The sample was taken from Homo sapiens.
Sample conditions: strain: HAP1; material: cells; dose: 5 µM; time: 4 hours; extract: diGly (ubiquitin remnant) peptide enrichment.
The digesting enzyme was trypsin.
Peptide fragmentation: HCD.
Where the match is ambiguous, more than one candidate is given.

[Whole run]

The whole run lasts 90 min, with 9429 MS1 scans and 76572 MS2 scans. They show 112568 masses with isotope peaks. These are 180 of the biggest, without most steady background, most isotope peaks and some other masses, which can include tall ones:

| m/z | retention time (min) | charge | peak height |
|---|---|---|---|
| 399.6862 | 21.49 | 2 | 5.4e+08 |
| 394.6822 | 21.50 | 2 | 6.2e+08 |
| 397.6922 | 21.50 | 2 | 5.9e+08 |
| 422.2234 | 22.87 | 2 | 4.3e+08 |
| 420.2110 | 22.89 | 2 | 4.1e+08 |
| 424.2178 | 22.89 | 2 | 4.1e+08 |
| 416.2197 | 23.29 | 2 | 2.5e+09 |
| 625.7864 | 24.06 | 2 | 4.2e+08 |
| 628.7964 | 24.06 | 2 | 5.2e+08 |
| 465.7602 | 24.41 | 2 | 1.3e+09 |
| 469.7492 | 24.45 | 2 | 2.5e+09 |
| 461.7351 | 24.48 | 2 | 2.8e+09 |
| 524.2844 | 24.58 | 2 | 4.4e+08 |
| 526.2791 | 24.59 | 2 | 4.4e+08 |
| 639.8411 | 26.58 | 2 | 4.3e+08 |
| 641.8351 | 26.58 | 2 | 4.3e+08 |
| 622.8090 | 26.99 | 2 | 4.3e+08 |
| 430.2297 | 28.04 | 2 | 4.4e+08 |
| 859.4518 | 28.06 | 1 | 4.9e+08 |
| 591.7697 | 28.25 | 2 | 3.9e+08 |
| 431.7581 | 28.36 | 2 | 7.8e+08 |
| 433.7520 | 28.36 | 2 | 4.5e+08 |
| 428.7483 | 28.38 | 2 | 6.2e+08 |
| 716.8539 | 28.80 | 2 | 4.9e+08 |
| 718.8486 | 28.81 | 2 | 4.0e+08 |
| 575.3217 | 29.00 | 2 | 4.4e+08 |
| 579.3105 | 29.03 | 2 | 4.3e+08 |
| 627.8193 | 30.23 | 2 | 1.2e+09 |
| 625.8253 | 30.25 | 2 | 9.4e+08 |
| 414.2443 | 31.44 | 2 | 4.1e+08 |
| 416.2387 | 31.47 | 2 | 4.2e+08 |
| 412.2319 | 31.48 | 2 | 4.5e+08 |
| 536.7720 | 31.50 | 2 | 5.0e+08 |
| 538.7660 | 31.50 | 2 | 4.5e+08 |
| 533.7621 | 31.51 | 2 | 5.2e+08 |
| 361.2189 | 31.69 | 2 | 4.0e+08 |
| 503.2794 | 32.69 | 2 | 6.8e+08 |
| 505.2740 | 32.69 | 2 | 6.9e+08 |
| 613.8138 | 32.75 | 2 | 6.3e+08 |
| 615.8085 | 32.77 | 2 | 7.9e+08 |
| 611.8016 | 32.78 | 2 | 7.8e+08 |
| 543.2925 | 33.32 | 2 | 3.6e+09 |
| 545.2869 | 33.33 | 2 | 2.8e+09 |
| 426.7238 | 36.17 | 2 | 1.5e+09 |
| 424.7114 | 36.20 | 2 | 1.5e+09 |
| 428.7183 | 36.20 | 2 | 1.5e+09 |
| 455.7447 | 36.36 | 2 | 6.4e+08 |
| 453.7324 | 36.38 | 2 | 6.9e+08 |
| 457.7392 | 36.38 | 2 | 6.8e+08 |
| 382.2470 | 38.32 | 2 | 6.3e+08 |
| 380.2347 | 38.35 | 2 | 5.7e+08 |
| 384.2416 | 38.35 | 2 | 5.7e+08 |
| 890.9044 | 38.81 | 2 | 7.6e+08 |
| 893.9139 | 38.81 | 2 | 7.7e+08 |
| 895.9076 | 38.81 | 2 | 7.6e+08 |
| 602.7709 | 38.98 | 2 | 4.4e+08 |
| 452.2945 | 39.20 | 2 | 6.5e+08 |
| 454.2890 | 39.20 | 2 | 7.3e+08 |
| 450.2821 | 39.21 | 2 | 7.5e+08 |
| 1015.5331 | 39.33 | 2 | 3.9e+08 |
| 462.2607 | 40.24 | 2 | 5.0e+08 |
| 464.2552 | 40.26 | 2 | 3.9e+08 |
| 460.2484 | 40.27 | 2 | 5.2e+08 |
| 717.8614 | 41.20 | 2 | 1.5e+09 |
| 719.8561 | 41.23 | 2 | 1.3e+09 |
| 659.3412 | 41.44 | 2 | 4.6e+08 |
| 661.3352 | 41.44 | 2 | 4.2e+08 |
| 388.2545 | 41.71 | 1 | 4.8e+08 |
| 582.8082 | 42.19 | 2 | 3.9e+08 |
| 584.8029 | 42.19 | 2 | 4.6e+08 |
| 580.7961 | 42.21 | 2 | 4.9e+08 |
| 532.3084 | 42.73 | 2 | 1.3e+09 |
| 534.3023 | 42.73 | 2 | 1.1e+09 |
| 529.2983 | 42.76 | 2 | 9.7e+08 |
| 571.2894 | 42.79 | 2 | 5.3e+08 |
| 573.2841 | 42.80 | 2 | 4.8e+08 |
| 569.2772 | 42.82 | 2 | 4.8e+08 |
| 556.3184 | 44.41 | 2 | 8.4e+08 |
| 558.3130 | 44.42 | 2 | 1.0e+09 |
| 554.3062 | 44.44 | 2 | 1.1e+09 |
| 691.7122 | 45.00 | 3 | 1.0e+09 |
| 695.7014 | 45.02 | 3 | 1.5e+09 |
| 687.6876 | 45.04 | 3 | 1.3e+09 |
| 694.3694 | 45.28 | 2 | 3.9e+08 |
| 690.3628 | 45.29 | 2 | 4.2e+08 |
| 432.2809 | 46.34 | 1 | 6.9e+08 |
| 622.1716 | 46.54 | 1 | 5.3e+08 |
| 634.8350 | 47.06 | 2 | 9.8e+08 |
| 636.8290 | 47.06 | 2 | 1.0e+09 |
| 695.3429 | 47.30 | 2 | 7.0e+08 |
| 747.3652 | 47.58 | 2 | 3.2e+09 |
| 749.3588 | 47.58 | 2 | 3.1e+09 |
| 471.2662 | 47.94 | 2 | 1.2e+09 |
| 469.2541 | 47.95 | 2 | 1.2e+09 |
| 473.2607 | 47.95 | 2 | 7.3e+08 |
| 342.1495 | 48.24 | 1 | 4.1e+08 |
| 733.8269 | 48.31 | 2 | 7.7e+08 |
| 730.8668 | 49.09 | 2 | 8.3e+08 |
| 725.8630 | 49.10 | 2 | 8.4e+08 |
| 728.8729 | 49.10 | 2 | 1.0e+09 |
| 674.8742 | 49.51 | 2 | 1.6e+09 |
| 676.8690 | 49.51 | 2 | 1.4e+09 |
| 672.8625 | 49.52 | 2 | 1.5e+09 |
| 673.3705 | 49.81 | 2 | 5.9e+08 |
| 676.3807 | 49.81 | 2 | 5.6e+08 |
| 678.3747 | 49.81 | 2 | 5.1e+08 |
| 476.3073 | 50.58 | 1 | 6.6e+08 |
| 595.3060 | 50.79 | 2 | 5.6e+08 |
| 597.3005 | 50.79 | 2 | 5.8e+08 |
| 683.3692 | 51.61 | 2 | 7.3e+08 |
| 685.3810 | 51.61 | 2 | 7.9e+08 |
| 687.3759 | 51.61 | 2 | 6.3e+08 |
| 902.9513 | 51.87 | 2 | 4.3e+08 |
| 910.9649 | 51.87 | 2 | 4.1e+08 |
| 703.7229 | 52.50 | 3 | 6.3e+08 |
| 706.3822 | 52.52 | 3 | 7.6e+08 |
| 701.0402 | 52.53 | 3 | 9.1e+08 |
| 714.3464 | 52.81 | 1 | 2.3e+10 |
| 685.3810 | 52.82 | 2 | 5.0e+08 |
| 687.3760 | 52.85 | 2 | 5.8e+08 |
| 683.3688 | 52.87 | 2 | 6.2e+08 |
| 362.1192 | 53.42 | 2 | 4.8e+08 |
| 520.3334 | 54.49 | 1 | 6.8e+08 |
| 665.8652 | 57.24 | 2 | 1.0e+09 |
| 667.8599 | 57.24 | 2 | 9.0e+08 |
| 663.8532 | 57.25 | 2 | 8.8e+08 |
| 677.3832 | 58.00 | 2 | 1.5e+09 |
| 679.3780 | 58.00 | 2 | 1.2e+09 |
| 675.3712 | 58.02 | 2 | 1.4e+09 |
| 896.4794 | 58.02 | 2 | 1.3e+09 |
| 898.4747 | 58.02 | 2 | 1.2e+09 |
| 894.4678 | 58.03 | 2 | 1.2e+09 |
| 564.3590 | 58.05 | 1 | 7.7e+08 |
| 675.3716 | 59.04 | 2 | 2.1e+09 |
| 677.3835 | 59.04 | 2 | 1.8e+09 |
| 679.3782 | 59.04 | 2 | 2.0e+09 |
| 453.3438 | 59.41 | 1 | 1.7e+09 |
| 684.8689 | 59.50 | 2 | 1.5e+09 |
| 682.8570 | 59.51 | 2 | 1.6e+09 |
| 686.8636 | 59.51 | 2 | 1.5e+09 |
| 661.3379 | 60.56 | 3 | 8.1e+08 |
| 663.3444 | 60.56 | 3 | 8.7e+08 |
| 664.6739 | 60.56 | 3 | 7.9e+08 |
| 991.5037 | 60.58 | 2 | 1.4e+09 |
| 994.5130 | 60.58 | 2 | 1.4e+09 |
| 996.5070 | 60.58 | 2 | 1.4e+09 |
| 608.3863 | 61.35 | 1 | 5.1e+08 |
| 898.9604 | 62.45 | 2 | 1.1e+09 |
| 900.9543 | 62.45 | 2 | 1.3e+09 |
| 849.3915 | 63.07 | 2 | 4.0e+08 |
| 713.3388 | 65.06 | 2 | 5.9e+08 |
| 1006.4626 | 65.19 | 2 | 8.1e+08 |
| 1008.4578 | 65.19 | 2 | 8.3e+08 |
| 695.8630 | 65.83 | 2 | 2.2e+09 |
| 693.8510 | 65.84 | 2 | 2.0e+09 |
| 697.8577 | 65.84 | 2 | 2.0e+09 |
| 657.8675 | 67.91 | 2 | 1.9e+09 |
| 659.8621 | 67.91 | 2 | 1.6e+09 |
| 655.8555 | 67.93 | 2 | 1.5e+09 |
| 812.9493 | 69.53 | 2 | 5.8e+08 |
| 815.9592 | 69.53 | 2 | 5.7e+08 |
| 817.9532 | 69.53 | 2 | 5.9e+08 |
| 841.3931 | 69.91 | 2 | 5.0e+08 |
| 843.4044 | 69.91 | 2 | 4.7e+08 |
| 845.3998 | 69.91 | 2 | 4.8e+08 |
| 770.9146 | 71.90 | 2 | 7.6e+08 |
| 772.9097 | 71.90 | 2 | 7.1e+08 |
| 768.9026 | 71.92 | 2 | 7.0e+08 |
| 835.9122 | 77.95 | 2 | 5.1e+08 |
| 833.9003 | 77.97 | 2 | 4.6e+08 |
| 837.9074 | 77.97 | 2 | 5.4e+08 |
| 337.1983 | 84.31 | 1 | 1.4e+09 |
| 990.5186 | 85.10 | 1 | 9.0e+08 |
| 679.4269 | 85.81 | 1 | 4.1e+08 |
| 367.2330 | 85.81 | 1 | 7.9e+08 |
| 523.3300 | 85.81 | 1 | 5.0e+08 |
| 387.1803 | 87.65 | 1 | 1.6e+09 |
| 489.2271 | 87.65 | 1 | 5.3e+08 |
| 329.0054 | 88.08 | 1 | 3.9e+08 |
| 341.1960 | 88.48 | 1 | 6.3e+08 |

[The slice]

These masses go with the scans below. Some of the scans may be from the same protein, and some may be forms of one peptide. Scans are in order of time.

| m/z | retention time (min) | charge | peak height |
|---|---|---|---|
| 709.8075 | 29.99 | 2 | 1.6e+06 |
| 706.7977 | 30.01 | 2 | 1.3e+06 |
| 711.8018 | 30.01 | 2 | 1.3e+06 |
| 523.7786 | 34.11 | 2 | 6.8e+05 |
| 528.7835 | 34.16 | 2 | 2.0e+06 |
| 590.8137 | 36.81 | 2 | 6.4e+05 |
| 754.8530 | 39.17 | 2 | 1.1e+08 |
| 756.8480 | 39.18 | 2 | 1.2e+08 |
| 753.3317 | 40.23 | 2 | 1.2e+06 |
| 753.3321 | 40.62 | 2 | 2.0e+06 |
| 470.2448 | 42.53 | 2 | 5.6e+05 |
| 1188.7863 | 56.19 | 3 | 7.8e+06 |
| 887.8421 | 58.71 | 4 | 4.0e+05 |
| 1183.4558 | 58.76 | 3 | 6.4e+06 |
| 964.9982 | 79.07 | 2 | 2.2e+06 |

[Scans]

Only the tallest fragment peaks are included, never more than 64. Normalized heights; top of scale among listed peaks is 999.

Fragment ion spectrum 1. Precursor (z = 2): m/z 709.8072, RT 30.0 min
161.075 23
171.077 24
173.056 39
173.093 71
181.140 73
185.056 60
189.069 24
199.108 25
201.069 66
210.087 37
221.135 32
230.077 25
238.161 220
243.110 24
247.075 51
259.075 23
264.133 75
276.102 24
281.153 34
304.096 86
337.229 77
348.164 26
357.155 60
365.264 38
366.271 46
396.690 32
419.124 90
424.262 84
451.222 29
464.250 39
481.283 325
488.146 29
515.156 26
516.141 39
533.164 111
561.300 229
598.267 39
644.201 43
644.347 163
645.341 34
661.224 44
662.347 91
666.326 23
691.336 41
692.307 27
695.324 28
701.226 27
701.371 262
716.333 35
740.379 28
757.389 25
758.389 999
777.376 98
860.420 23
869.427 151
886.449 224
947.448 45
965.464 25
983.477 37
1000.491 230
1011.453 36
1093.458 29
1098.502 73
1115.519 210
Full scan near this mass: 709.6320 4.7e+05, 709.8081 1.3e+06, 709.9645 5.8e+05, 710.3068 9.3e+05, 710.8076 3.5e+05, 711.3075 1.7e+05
Rank 1: DGMDNQGGYGSVGR[Label:13C(6)], high
Ions assigned:
y1 181.140
y2 238.161
y3 337.229
y4 424.262
y5 481.283
y6 644.347
y7 701.371
y8 758.389
y9 886.449
y10 1000.491
y11 1115.519
b2 173.056
b3 304.096
b4 419.124
b5 533.164
b6 661.224
y2-NH3 221.135
y8-H2O 740.379
y9-NH3 869.427
b5-H2O 515.156
b5-NH3 516.141
b6-NH3 644.201
b7-NH3 701.226
a3 276.102
int. GM-CO 161.075
int. GM 189.069
int. DN 230.077
int. NQ 243.110
int. MD 247.075
int. NQGG 357.155

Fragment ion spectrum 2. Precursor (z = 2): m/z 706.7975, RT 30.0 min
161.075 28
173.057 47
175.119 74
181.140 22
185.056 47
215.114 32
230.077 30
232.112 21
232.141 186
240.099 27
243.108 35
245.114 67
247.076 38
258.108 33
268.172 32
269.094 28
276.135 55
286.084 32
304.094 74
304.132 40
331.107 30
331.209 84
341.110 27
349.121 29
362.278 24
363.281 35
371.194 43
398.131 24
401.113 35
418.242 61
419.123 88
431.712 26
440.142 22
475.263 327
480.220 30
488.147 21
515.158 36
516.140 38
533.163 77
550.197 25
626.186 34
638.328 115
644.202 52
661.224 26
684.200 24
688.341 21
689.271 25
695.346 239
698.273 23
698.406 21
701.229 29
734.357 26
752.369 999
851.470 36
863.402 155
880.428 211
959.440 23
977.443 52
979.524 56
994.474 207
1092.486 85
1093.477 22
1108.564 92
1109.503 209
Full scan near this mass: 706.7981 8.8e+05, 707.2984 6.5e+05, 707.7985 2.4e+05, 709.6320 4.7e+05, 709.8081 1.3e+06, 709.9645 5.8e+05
Compared with scan 1, the neutral mass is about 6.02 Da lighter. Recurring here: that scan's b2, b3, b4, b5 and b6. Moved by the same mass: that scan's y1 to 175.119, y2 to 232.141, y3 to 331.209, y4 to 418.242, y5 to 475.263.
Rank 1: DGMDNQGGYGSVGR, high
Ions assigned:
y1 175.119
y2 232.141
y3 331.209
y4 418.242
y5 475.263
y6 638.328
y7 695.346
y8 752.369
y9 880.428
y10 994.474
y11 1109.503
b2 173.057
b3 304.094
b4 419.123
b5 533.163
b6 661.224
y2-NH3 215.114
y8-H2O 734.357
y9-NH3 863.402
y9-H2O^2 431.712
y10-NH3 977.443
b3-H2O 286.084
b4-H2O 401.113
b5-H2O 515.158
b5-NH3 516.140
b6-NH3 644.202
b7-NH3 701.229
int. DN 230.077
int. NQ 243.108
int. MD 247.076

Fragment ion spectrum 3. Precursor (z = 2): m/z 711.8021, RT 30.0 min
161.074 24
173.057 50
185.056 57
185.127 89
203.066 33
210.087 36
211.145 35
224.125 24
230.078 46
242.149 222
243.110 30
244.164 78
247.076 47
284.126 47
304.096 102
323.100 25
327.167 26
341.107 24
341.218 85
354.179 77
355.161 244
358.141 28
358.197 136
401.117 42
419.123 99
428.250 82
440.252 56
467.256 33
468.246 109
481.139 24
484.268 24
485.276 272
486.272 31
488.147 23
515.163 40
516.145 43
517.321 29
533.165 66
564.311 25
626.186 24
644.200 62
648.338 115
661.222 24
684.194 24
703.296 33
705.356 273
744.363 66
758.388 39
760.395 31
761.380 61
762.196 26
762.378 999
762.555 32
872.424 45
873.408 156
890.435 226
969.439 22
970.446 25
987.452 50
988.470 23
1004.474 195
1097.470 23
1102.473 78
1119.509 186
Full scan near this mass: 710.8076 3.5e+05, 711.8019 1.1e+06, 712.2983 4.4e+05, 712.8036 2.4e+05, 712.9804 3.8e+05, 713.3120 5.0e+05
Compared with scan 2, the neutral mass is about 10.01 Da heavier. Recurring here: that scan's b2, b3, b4, b5 and b6. Shifted by that mass: that scan's y1 to 185.127, y2 to 242.149, y3 to 341.218, y4 to 428.250, y5 to 485.276.
Rank 1: DGMDNQGGYGSVGR[Label:13C(6)15N(4)], high
Ions assigned:
y1 185.127
y2 242.149
y3 341.218
y4 428.250
y5 485.276
y6 648.338
y7 705.356
y8 762.378
y9 890.435
y10 1004.474
y11 1119.509
b2 173.057
b3 304.096
b4 419.123
b5 533.165
b6 661.222
y5-H2O 467.256
y5-NH3 468.246
y8-H2O 744.363
y9-H2O 872.424
y9-NH3 873.408
y10-NH3 987.452
y11-NH3 1102.473
b4-H2O 401.117
b5-NH3 516.145
b6-NH3 644.200
precursor-NH3^2 703.296
int. DN 230.078
int. NQ 243.110
int. MD 247.076

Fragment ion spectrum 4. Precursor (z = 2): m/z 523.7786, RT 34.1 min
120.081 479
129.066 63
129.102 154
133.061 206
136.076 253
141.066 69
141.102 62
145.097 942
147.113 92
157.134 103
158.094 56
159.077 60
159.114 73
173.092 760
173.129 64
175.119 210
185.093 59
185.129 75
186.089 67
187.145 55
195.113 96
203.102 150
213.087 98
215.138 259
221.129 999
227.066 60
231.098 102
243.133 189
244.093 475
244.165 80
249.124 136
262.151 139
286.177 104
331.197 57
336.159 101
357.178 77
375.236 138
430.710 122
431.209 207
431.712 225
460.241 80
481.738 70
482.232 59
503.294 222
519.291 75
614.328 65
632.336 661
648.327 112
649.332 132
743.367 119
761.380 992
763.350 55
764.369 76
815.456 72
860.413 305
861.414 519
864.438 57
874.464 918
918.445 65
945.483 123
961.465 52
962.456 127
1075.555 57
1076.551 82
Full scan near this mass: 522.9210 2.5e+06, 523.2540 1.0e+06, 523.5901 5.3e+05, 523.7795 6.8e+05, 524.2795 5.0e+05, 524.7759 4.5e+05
Rank 1: TALEEQLSR, high
Ions assigned:
y1 175.119
y2 262.151
y3 375.236
y4 503.294
y5 632.336
y6 761.380
y7 874.464
b2 173.092
b3 286.177
y1-NH3 158.094
y5-H2O 614.328
y6-H2O 743.367
a2 145.097
int. AL-CO 157.134
int. AL 185.129
int. LE-CO 215.138
int. LE 243.133
Likely interfering peptide: TFDQLTPDESKER [z=3] - b2 249.124, y4 519.291, y5 648.327, y7 860.413, y8 961.465

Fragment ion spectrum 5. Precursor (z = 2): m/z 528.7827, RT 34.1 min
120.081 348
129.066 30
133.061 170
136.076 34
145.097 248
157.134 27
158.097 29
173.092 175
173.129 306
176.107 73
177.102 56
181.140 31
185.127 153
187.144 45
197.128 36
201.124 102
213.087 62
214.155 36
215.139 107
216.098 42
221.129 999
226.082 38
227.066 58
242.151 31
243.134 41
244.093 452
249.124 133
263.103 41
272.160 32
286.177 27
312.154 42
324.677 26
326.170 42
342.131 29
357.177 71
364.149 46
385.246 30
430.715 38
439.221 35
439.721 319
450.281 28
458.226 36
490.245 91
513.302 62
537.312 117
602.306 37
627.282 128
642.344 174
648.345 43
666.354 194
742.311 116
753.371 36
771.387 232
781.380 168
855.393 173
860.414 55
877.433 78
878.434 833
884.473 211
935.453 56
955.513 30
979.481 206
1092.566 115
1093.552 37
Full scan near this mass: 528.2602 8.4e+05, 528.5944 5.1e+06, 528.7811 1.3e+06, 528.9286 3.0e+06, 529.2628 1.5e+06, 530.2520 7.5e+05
Compared with scan 4, the neutral mass is about 10.01 Da heavier. Recurring here: that scan's b2 and b3. Moved by the same mass: that scan's y1 to 185.127, y2 to 272.160, y3 to 385.246, y4 to 513.302, y5 to 642.344.
Rank 1: TALEEQLSR[Label:13C(6)15N(4)], high
Ions assigned:
y1 185.127
y2 272.160
y3 385.246
y4 513.302
y5 642.344
y6 771.387
y7 884.473
y8 955.513
b2 173.092
b3 286.177
y6-H2O 753.371
a2 145.097
int. EQLS 458.226

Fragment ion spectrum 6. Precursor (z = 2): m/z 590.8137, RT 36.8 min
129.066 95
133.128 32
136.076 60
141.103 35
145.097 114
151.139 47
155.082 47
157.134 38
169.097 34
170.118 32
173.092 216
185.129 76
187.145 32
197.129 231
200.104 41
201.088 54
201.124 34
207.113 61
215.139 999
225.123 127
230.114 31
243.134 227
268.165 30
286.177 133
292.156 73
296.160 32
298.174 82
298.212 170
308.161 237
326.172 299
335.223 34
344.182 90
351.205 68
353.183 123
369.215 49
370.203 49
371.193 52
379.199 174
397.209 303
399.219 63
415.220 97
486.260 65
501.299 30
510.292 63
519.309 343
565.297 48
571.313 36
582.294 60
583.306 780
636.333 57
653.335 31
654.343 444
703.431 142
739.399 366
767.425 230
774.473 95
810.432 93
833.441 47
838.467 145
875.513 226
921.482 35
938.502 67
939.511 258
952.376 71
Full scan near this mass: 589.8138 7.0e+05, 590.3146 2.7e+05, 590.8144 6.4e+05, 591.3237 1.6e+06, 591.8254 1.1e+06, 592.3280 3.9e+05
Rank 1: EIQAPASADIR[Label:13C(6)15N(4)], high
Ions assigned:
y1 185.129
y2 298.212
y5 571.313
y7 739.399
y7^2 370.203
y8 810.432
y9 938.502
b2 243.134
b3 371.193
y8-NH3^2 397.209
y9-NH3 921.482
b2-H2O 225.123
b3-H2O 353.183
a2 215.139
precursor-NH3^2 582.294
int. ASA 230.114

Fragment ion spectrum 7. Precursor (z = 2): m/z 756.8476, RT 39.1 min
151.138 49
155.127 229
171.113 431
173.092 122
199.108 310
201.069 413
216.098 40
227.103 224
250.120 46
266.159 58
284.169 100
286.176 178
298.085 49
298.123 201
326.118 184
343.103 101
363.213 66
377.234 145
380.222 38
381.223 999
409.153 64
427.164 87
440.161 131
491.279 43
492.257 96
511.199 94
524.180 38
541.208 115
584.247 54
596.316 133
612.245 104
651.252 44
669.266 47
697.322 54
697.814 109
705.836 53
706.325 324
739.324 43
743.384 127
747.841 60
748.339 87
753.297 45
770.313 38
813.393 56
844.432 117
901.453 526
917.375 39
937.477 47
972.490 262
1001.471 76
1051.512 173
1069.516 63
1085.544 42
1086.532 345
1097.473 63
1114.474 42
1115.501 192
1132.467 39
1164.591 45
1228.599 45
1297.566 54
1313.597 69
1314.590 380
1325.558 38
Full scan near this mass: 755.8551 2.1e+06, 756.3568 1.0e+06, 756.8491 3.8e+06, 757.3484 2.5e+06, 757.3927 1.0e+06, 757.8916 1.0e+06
Rank 1: TPC[+125.0477]NAGTFSQPEK[+8.0142], fairly high
Ions assigned:
y1 155.127
y2 284.169
y3 381.223
y5 596.316
y6 743.384
y7 844.432
y8 901.453
y9 972.490
y10 1086.532
y11 1314.590
y12^2 706.325
b2 199.108
b3 427.164
b4 541.208
b5 612.245
b6 669.266
b7 770.313
b10 1132.467
y2-H2O 266.159
y3-H2O 363.213
y4-NH3 492.257
y11-NH3 1297.566
y12-H2O^2 697.322
y12-NH3^2 697.814
b3-H2O 409.153
b4-NH3 524.180
b6-H2O 651.252
a2 171.113
a5 584.247
precursor-H2O^2 747.841
precursor-NH3^2 748.339
int. SQ 216.098
int. PE 227.103
int. PC[+125.0477]-CO 298.123
int. PC[+125.0477] 326.118
int. PC[+125.0477]N 440.161
int. PC[+125.0477]NA 511.199

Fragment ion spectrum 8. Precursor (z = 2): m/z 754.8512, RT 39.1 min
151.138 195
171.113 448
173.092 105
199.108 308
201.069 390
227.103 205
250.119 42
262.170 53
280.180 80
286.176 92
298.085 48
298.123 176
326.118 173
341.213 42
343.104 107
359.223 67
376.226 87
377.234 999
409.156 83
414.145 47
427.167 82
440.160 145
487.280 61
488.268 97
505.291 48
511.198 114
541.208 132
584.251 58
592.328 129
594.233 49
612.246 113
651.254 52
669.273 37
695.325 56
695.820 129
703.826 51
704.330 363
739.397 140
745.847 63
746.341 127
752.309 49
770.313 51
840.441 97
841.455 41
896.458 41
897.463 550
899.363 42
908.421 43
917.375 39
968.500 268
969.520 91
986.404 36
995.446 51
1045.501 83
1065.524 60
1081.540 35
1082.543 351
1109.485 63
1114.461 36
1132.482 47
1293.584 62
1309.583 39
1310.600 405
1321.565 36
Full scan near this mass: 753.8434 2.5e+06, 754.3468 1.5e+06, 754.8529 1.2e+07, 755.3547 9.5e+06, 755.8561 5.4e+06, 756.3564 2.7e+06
Relative to scan 7, the neutral mass is about 3.99 Da lighter. The peaks in common include scan 7's b2, b3, b4, b5, b6, b7 and b10. Shifted by that mass: that scan's y1 to 151.138, y2 to 280.180, y3 to 377.234, y5 to 592.328, y6 to 739.397.
Rank 1: TPC[+125.0477]NAGTFSQPEK[+4.0251], fairly high
Ions assigned:
y1 151.138
y2 280.180
y3 377.234
y4 505.291
y5 592.328
y6 739.397
y7 840.441
y8 897.463
y9 968.500
y10 1082.543
y11 1310.600
y12^2 704.330
b2 199.108
b3 427.167
b4 541.208
b5 612.246
b6 669.273
b7 770.313
b8 917.375
b10 1132.482
y2-H2O 262.170
y3-H2O 359.223
y4-H2O 487.280
y4-NH3 488.268
y10-NH3 1065.524
y11-NH3 1293.584
y12-H2O^2 695.325
y12-NH3^2 695.820
b3-H2O 409.156
b5-H2O 594.233
b6-H2O 651.254
b7-H2O 752.309
b9-H2O 986.404
b10-H2O 1114.461
a2 171.113
a5 584.251
precursor-H2O^2 745.847
precursor-NH3^2 746.341
int. PE 227.103
int. PC[+125.0477]-CO 298.123
int. PC[+125.0477] 326.118
int. C[+125.0477]NA 414.145
int. PC[+125.0477]N 440.160
int. PC[+125.0477]NA 511.198

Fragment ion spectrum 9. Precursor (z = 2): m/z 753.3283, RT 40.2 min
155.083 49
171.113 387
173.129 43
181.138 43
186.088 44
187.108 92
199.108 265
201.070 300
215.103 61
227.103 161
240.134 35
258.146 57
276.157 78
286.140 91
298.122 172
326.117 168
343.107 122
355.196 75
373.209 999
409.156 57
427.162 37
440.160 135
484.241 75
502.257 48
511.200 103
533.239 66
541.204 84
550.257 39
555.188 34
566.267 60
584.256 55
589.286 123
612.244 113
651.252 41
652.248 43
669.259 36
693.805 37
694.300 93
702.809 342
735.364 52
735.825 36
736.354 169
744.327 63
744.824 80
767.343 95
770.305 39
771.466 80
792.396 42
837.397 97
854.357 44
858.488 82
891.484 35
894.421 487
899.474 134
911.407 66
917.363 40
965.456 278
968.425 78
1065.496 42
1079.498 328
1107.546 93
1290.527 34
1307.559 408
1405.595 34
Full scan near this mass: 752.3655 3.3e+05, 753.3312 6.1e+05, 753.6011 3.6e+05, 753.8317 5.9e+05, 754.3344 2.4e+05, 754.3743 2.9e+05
Against scan 8, this peptide measures about 3.05 Da lighter. Shared peaks include that scan's b2, b3, b4, b5, b6 and b7. Moved by the same mass: that scan's y4 to 502.257, y5 to 589.286, y6 to 736.354, y7 to 837.397, y8 to 894.421.
Rank 1: TPC[+125.0477]NAGTFSQ[+0.9840]PEK, fairly high
Ions assigned:
y2 276.157
y3 373.209
y4 502.257
y5 589.286
y6 736.354
y7 837.397
y8 894.421
y9 965.456
y10 1079.498
y11 1307.559
y12^2 702.809
b2 199.108
b3 427.162
b4 541.204
b5 612.244
b6 669.259
b7 770.305
y2-H2O 258.146
y3-H2O 355.196
y4-H2O 484.241
y11-NH3 1290.527
y12-H2O^2 693.805
y12-NH3^2 694.300
b3-H2O 409.156
b6-H2O 651.252
b6-NH3 652.248
a2 171.113
precursor-H2O^2 744.327
precursor-NH3^2 744.824
int. NA 186.088
int. Q[+0.9840]P 227.103
int. PC[+125.0477]-CO 298.122
int. PC[+125.0477] 326.117
int. C[+125.0477]N 343.107
int. PC[+125.0477]N 440.160
int. PC[+125.0477]NA 511.200

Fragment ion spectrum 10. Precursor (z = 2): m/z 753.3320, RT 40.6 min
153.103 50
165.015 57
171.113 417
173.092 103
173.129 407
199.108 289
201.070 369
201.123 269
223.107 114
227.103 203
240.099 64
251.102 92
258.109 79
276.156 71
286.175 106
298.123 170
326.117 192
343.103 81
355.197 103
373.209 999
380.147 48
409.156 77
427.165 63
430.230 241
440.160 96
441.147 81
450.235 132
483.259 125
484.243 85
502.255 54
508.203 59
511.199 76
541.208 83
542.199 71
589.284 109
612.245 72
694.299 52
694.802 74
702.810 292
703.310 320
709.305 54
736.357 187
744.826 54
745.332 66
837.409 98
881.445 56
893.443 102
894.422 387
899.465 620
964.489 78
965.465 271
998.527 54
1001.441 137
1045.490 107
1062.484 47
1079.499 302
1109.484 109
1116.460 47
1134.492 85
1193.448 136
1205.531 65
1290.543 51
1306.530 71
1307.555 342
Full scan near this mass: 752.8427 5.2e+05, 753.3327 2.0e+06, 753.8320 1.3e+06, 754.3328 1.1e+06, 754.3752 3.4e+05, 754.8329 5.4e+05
Same precursor as scan 9 and at about the same time. Shared peaks include that scan's y4, y5, y6, y8, y9, y10, y11 and y12^2.
Rank 1: TPC[+125.0477]NAGTFSQ[+0.9840]PEK, fairly high
Ions assigned:
y2 276.156
y3 373.209
y4 502.255
y5 589.284
y6 736.357
y8 894.422
y9 965.465
y10 1079.499
y11 1307.555
y12^2 702.810
b2 199.108
b3 427.165
b4 541.208
b5 612.245
y3-H2O 355.197
y4-H2O 484.243
y10-NH3 1062.484
y11-NH3 1290.543
y12-NH3^2 694.299
b3-H2O 409.156
a2 171.113
precursor-NH3^2 744.826
int. Q[+0.9840]P 227.103
int. PC[+125.0477]-CO 298.123
int. PC[+125.0477] 326.117
int. PC[+125.0477]N 440.160
int. PC[+125.0477]NA 511.199
y12-NH3^2+i 694.802
y12^2+i 703.310
precursor-NH3^2+i 745.332

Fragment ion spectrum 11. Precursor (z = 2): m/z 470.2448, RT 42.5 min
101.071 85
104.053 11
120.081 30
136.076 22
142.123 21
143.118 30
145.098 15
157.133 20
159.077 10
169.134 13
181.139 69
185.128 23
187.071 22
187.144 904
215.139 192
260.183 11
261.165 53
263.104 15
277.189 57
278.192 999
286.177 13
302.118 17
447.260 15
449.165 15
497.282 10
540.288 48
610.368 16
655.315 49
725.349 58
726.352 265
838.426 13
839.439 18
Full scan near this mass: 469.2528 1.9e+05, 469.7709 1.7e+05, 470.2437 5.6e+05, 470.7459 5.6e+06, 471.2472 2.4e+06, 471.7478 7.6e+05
Rank 1: TIYDYVR[Label:13C(6)15N(4)], low
Ions assigned:
y1 185.128
y3 447.260
y5 725.349
y6 838.426
b2 215.139
a2 187.144
immonium Y 136.076

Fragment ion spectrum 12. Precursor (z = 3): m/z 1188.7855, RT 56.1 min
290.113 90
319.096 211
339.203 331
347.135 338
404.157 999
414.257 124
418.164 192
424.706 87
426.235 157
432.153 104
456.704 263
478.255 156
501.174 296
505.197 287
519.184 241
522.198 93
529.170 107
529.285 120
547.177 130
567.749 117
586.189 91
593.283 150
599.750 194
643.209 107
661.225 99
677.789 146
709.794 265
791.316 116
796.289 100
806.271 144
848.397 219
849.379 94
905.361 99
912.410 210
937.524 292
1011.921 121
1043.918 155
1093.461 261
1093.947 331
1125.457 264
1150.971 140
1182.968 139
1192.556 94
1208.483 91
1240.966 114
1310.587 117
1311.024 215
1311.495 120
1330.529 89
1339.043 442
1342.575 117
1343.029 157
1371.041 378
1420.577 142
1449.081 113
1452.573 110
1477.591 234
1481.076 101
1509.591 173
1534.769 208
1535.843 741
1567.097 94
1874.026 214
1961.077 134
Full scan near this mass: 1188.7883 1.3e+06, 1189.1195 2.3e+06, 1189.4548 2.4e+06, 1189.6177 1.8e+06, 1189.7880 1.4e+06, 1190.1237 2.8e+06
Rank 1: GGD[Dehydrated]GYDGGYGGFDDYGGYNNYGYGNDGFDDRM[Oxidation]R, very low
Ions assigned:
y3 478.255
y4 593.283
y7 912.410
y7^2 456.704
y10^2 599.750
y12^2 709.794
y13^2 791.316
y15^2 905.361
y18^2 1043.918
y19^2 1125.457
y20^2 1182.968
y24^2 1371.041
y25^2 1452.573
y26^2 1481.076
y27^2 1509.591
y28^2 1567.097
b5 432.153
b6 547.177
b8 661.225
y3-CH4SO 414.257
y4-CH4SO 529.285
y7-CH4SO 848.397
y7-CH4SO^2 424.706
y10-CH4SO^2 567.749
y12-CH4SO^2 677.789
y18-CH4SO^2 1011.921
y19-CH4SO^2 1093.461
y20-CH4SO^2 1150.971
y24-CH4SO^2 1339.043
y25-CH4SO^2 1420.577
y26-CH4SO^2 1449.081
y27-CH4SO^2 1477.591
b6-H2O 529.170
b7-H2O 586.189
b8-H2O 643.209
b9-H2O 806.271
a5 404.157
a6 519.184

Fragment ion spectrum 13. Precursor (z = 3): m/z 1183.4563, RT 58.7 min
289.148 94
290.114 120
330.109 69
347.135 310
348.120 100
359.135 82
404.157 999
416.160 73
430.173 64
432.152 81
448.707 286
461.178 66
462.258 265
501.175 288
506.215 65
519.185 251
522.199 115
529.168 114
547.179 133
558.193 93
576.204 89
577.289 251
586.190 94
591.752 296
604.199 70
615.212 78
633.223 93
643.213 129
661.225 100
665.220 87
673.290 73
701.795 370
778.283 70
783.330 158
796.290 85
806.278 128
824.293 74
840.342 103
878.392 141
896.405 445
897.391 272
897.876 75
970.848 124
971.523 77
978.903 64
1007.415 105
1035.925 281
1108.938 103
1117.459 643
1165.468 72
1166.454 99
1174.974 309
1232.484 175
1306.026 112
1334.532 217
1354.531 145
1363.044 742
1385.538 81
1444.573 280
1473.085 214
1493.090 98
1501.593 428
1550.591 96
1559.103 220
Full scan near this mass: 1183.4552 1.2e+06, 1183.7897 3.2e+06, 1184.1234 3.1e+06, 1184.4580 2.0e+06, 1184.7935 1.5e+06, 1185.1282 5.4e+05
Rank 1: GGD[Dehydrated]GYDGGYGGFDDYGGYNNYGYGNDGFDDRMR, medium
Ions assigned:
y3 462.258
y4 577.289
y4^2 289.148
y7 896.405
y7^2 448.707
y8^2 506.215
y10^2 591.752
y11^2 673.290
y12^2 701.795
y13^2 783.330
y14^2 840.342
y16^2 978.903
y17^2 1007.415
y18^2 1035.925
y19^2 1117.459
y20^2 1174.974
y21^2 1232.484
y22^2 1306.026
y23^2 1334.532
y24^2 1363.044
y25^2 1444.573
y26^2 1473.085
y27^2 1501.593
y28^2 1559.103
b5 432.152
b6 547.179
b7 604.199
b8 661.225
b9 824.293
y7-H2O 878.392
y10-NH3 1165.468
y12-NH3 1385.538
y19-NH3^2 1108.938
y20-NH3^2 1166.454
y24-NH3^2 1354.531
y27-NH3^2 1493.090
y28-NH3^2 1550.591
b6-H2O 529.168
b7-H2O 586.190
b8-H2O 643.213
b9-H2O 806.278
a5 404.157
a6 519.185
a7 576.204
a9 796.290

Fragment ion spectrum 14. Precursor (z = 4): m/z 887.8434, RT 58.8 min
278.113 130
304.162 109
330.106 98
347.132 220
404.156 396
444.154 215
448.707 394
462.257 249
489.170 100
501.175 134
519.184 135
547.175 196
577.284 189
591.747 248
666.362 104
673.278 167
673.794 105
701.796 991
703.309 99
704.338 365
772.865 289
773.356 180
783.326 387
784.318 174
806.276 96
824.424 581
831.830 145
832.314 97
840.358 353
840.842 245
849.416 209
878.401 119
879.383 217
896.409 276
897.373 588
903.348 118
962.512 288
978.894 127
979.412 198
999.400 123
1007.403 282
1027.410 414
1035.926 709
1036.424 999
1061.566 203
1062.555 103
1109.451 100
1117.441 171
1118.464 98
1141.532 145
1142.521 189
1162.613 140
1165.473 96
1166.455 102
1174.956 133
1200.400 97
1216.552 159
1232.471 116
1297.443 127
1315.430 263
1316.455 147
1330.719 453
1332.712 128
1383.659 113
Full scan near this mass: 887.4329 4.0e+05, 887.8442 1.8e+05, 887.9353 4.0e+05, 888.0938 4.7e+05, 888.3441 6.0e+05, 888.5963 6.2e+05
Rank 1: GGD[Dehydrated]GYDGGYGGFDDYGGYNNYGYGNDGFDDRMR, low; or GGDGYD[Dehydrated]GGYGGFDDYGGYNNYGYGNDGFDDRMR, low
The doubt is over which residue is modified.
Ions assigned (best match):
y3 462.257
y4 577.284
y7 896.409
y7^2 448.707
y10^2 591.747
y11^2 673.278
y12^2 701.796
y13^2 783.326
y14^2 840.358
y15^2 897.373
y16^2 978.894
y17^2 1007.403
y18^2 1035.926
y19^2 1117.441
y20^2 1174.956
y21^2 1232.471
b6 547.175
b13 1200.400
b14 1315.430
y7-H2O 878.401
y7-NH3 879.383
y10-NH3 1165.473
y14-NH3^2 831.830
y18-NH3^2 1027.410
y20-NH3^2 1166.455
b9-H2O 806.276
b14-H2O 1297.443
int. YN 278.113
y18^2+i 1036.424

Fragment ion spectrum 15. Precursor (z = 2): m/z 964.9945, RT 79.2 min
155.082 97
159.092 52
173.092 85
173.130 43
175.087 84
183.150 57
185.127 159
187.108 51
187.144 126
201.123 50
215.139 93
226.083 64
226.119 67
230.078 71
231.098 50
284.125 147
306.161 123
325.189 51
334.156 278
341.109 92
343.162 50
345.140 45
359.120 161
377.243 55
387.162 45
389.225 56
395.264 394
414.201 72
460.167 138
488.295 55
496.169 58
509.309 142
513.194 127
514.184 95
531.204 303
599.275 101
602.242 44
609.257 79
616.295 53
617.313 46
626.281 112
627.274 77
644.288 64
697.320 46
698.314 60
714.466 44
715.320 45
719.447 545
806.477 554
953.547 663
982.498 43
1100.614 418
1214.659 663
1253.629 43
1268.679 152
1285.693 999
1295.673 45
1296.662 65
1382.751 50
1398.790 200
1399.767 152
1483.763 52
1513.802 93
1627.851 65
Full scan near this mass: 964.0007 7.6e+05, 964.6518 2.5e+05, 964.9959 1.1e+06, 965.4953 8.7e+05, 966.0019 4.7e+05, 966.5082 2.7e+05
Rank 1: ATENDIANFFSPLNPIR[Label:13C(6)15N(4)], high
Ions assigned:
y1 185.127
y3 395.264
y4 509.309
y6 719.447
y7 806.477
y8 953.547
y9 1100.614
y10 1214.659
y11 1285.693
y12 1398.790
y13 1513.802
y14 1627.851
b2 173.092
b5 531.204
b6 644.288
b7 715.320
y11-NH3 1268.679
b2-H2O 155.082
b3-H2O 284.125
b5-H2O 513.194
b5-NH3 514.184
b6-H2O 626.281
b7-H2O 697.320
a6 616.295
int. ND 230.078
int. TE 231.098
int. PLN 325.189
int. END-H2O 341.109
int. NDI 343.162
int. TEN 345.140
int. END 359.120
int. NDIA 414.201
int. TEND 460.167

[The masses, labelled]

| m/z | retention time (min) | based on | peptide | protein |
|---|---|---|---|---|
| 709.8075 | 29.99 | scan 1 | DGMDNQGGYGSVGR[Label:13C(6)] | HNRNPH3 |
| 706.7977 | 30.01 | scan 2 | DGMDNQGGYGSVGR | HNRNPH3 |
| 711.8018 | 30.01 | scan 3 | DGMDNQGGYGSVGR[Label:13C(6)15N(4)] | HNRNPH3 |
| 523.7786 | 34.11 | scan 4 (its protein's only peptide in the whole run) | TALEEQLSR | MYO18A (rests on one peptide) |
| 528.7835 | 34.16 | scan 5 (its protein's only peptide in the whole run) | TALEEQLSR[Label:13C(6)15N(4)] | MYO18A (rests on one peptide) |
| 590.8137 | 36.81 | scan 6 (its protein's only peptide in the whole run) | EIQAPASADIR[Label:13C(6)15N(4)] | RRP9 (rests on one peptide) |
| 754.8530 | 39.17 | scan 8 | TPC[+125.0477]NAGTFSQPEK[+4.0251] | BUB3 |
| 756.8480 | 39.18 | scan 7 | TPC[+125.0477]NAGTFSQPEK[+8.0142] | BUB3 |
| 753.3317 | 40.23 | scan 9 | TPC[+125.0477]NAGTFSQ[+0.9840]PEK | BUB3 |
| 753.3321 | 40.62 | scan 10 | TPC[+125.0477]NAGTFSQ[+0.9840]PEK | BUB3 |
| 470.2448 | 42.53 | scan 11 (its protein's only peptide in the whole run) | TIYDYVR[Label:13C(6)15N(4)] (uncertain) | AREL1, if the peptide is right (rests on one peptide) |
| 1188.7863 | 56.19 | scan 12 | GGD[Dehydrated]GYDGGYGGFDDYGGYNNYGYGNDGFDDRM[Oxidation]R (only a guess) | HNRNPH3, if the peptide is right |
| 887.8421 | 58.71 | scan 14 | GGD[Dehydrated]GYDGGYGGFDDYGGYNNYGYGNDGFDDRMR (site uncertain) | HNRNPH3 |
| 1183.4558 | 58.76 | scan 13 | GGD[Dehydrated]GYDGGYGGFDDYGGYNNYGYGNDGFDDRMR (uncertain) | HNRNPH3, if the peptide is right |
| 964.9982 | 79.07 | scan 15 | ATENDIANFFSPLNPIR[Label:13C(6)15N(4)] | HNRNPH3 |

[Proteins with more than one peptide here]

- Scans 1, 2, 3, 14 and 15: 3 peptides of Heterogeneous nuclear ribonucleoprotein H3 (HNRNPH3, P31942). These scans cover residues 139-171, 206-222 and 288-301 of its 346 residues. Scans 12 and 13 may belong here too.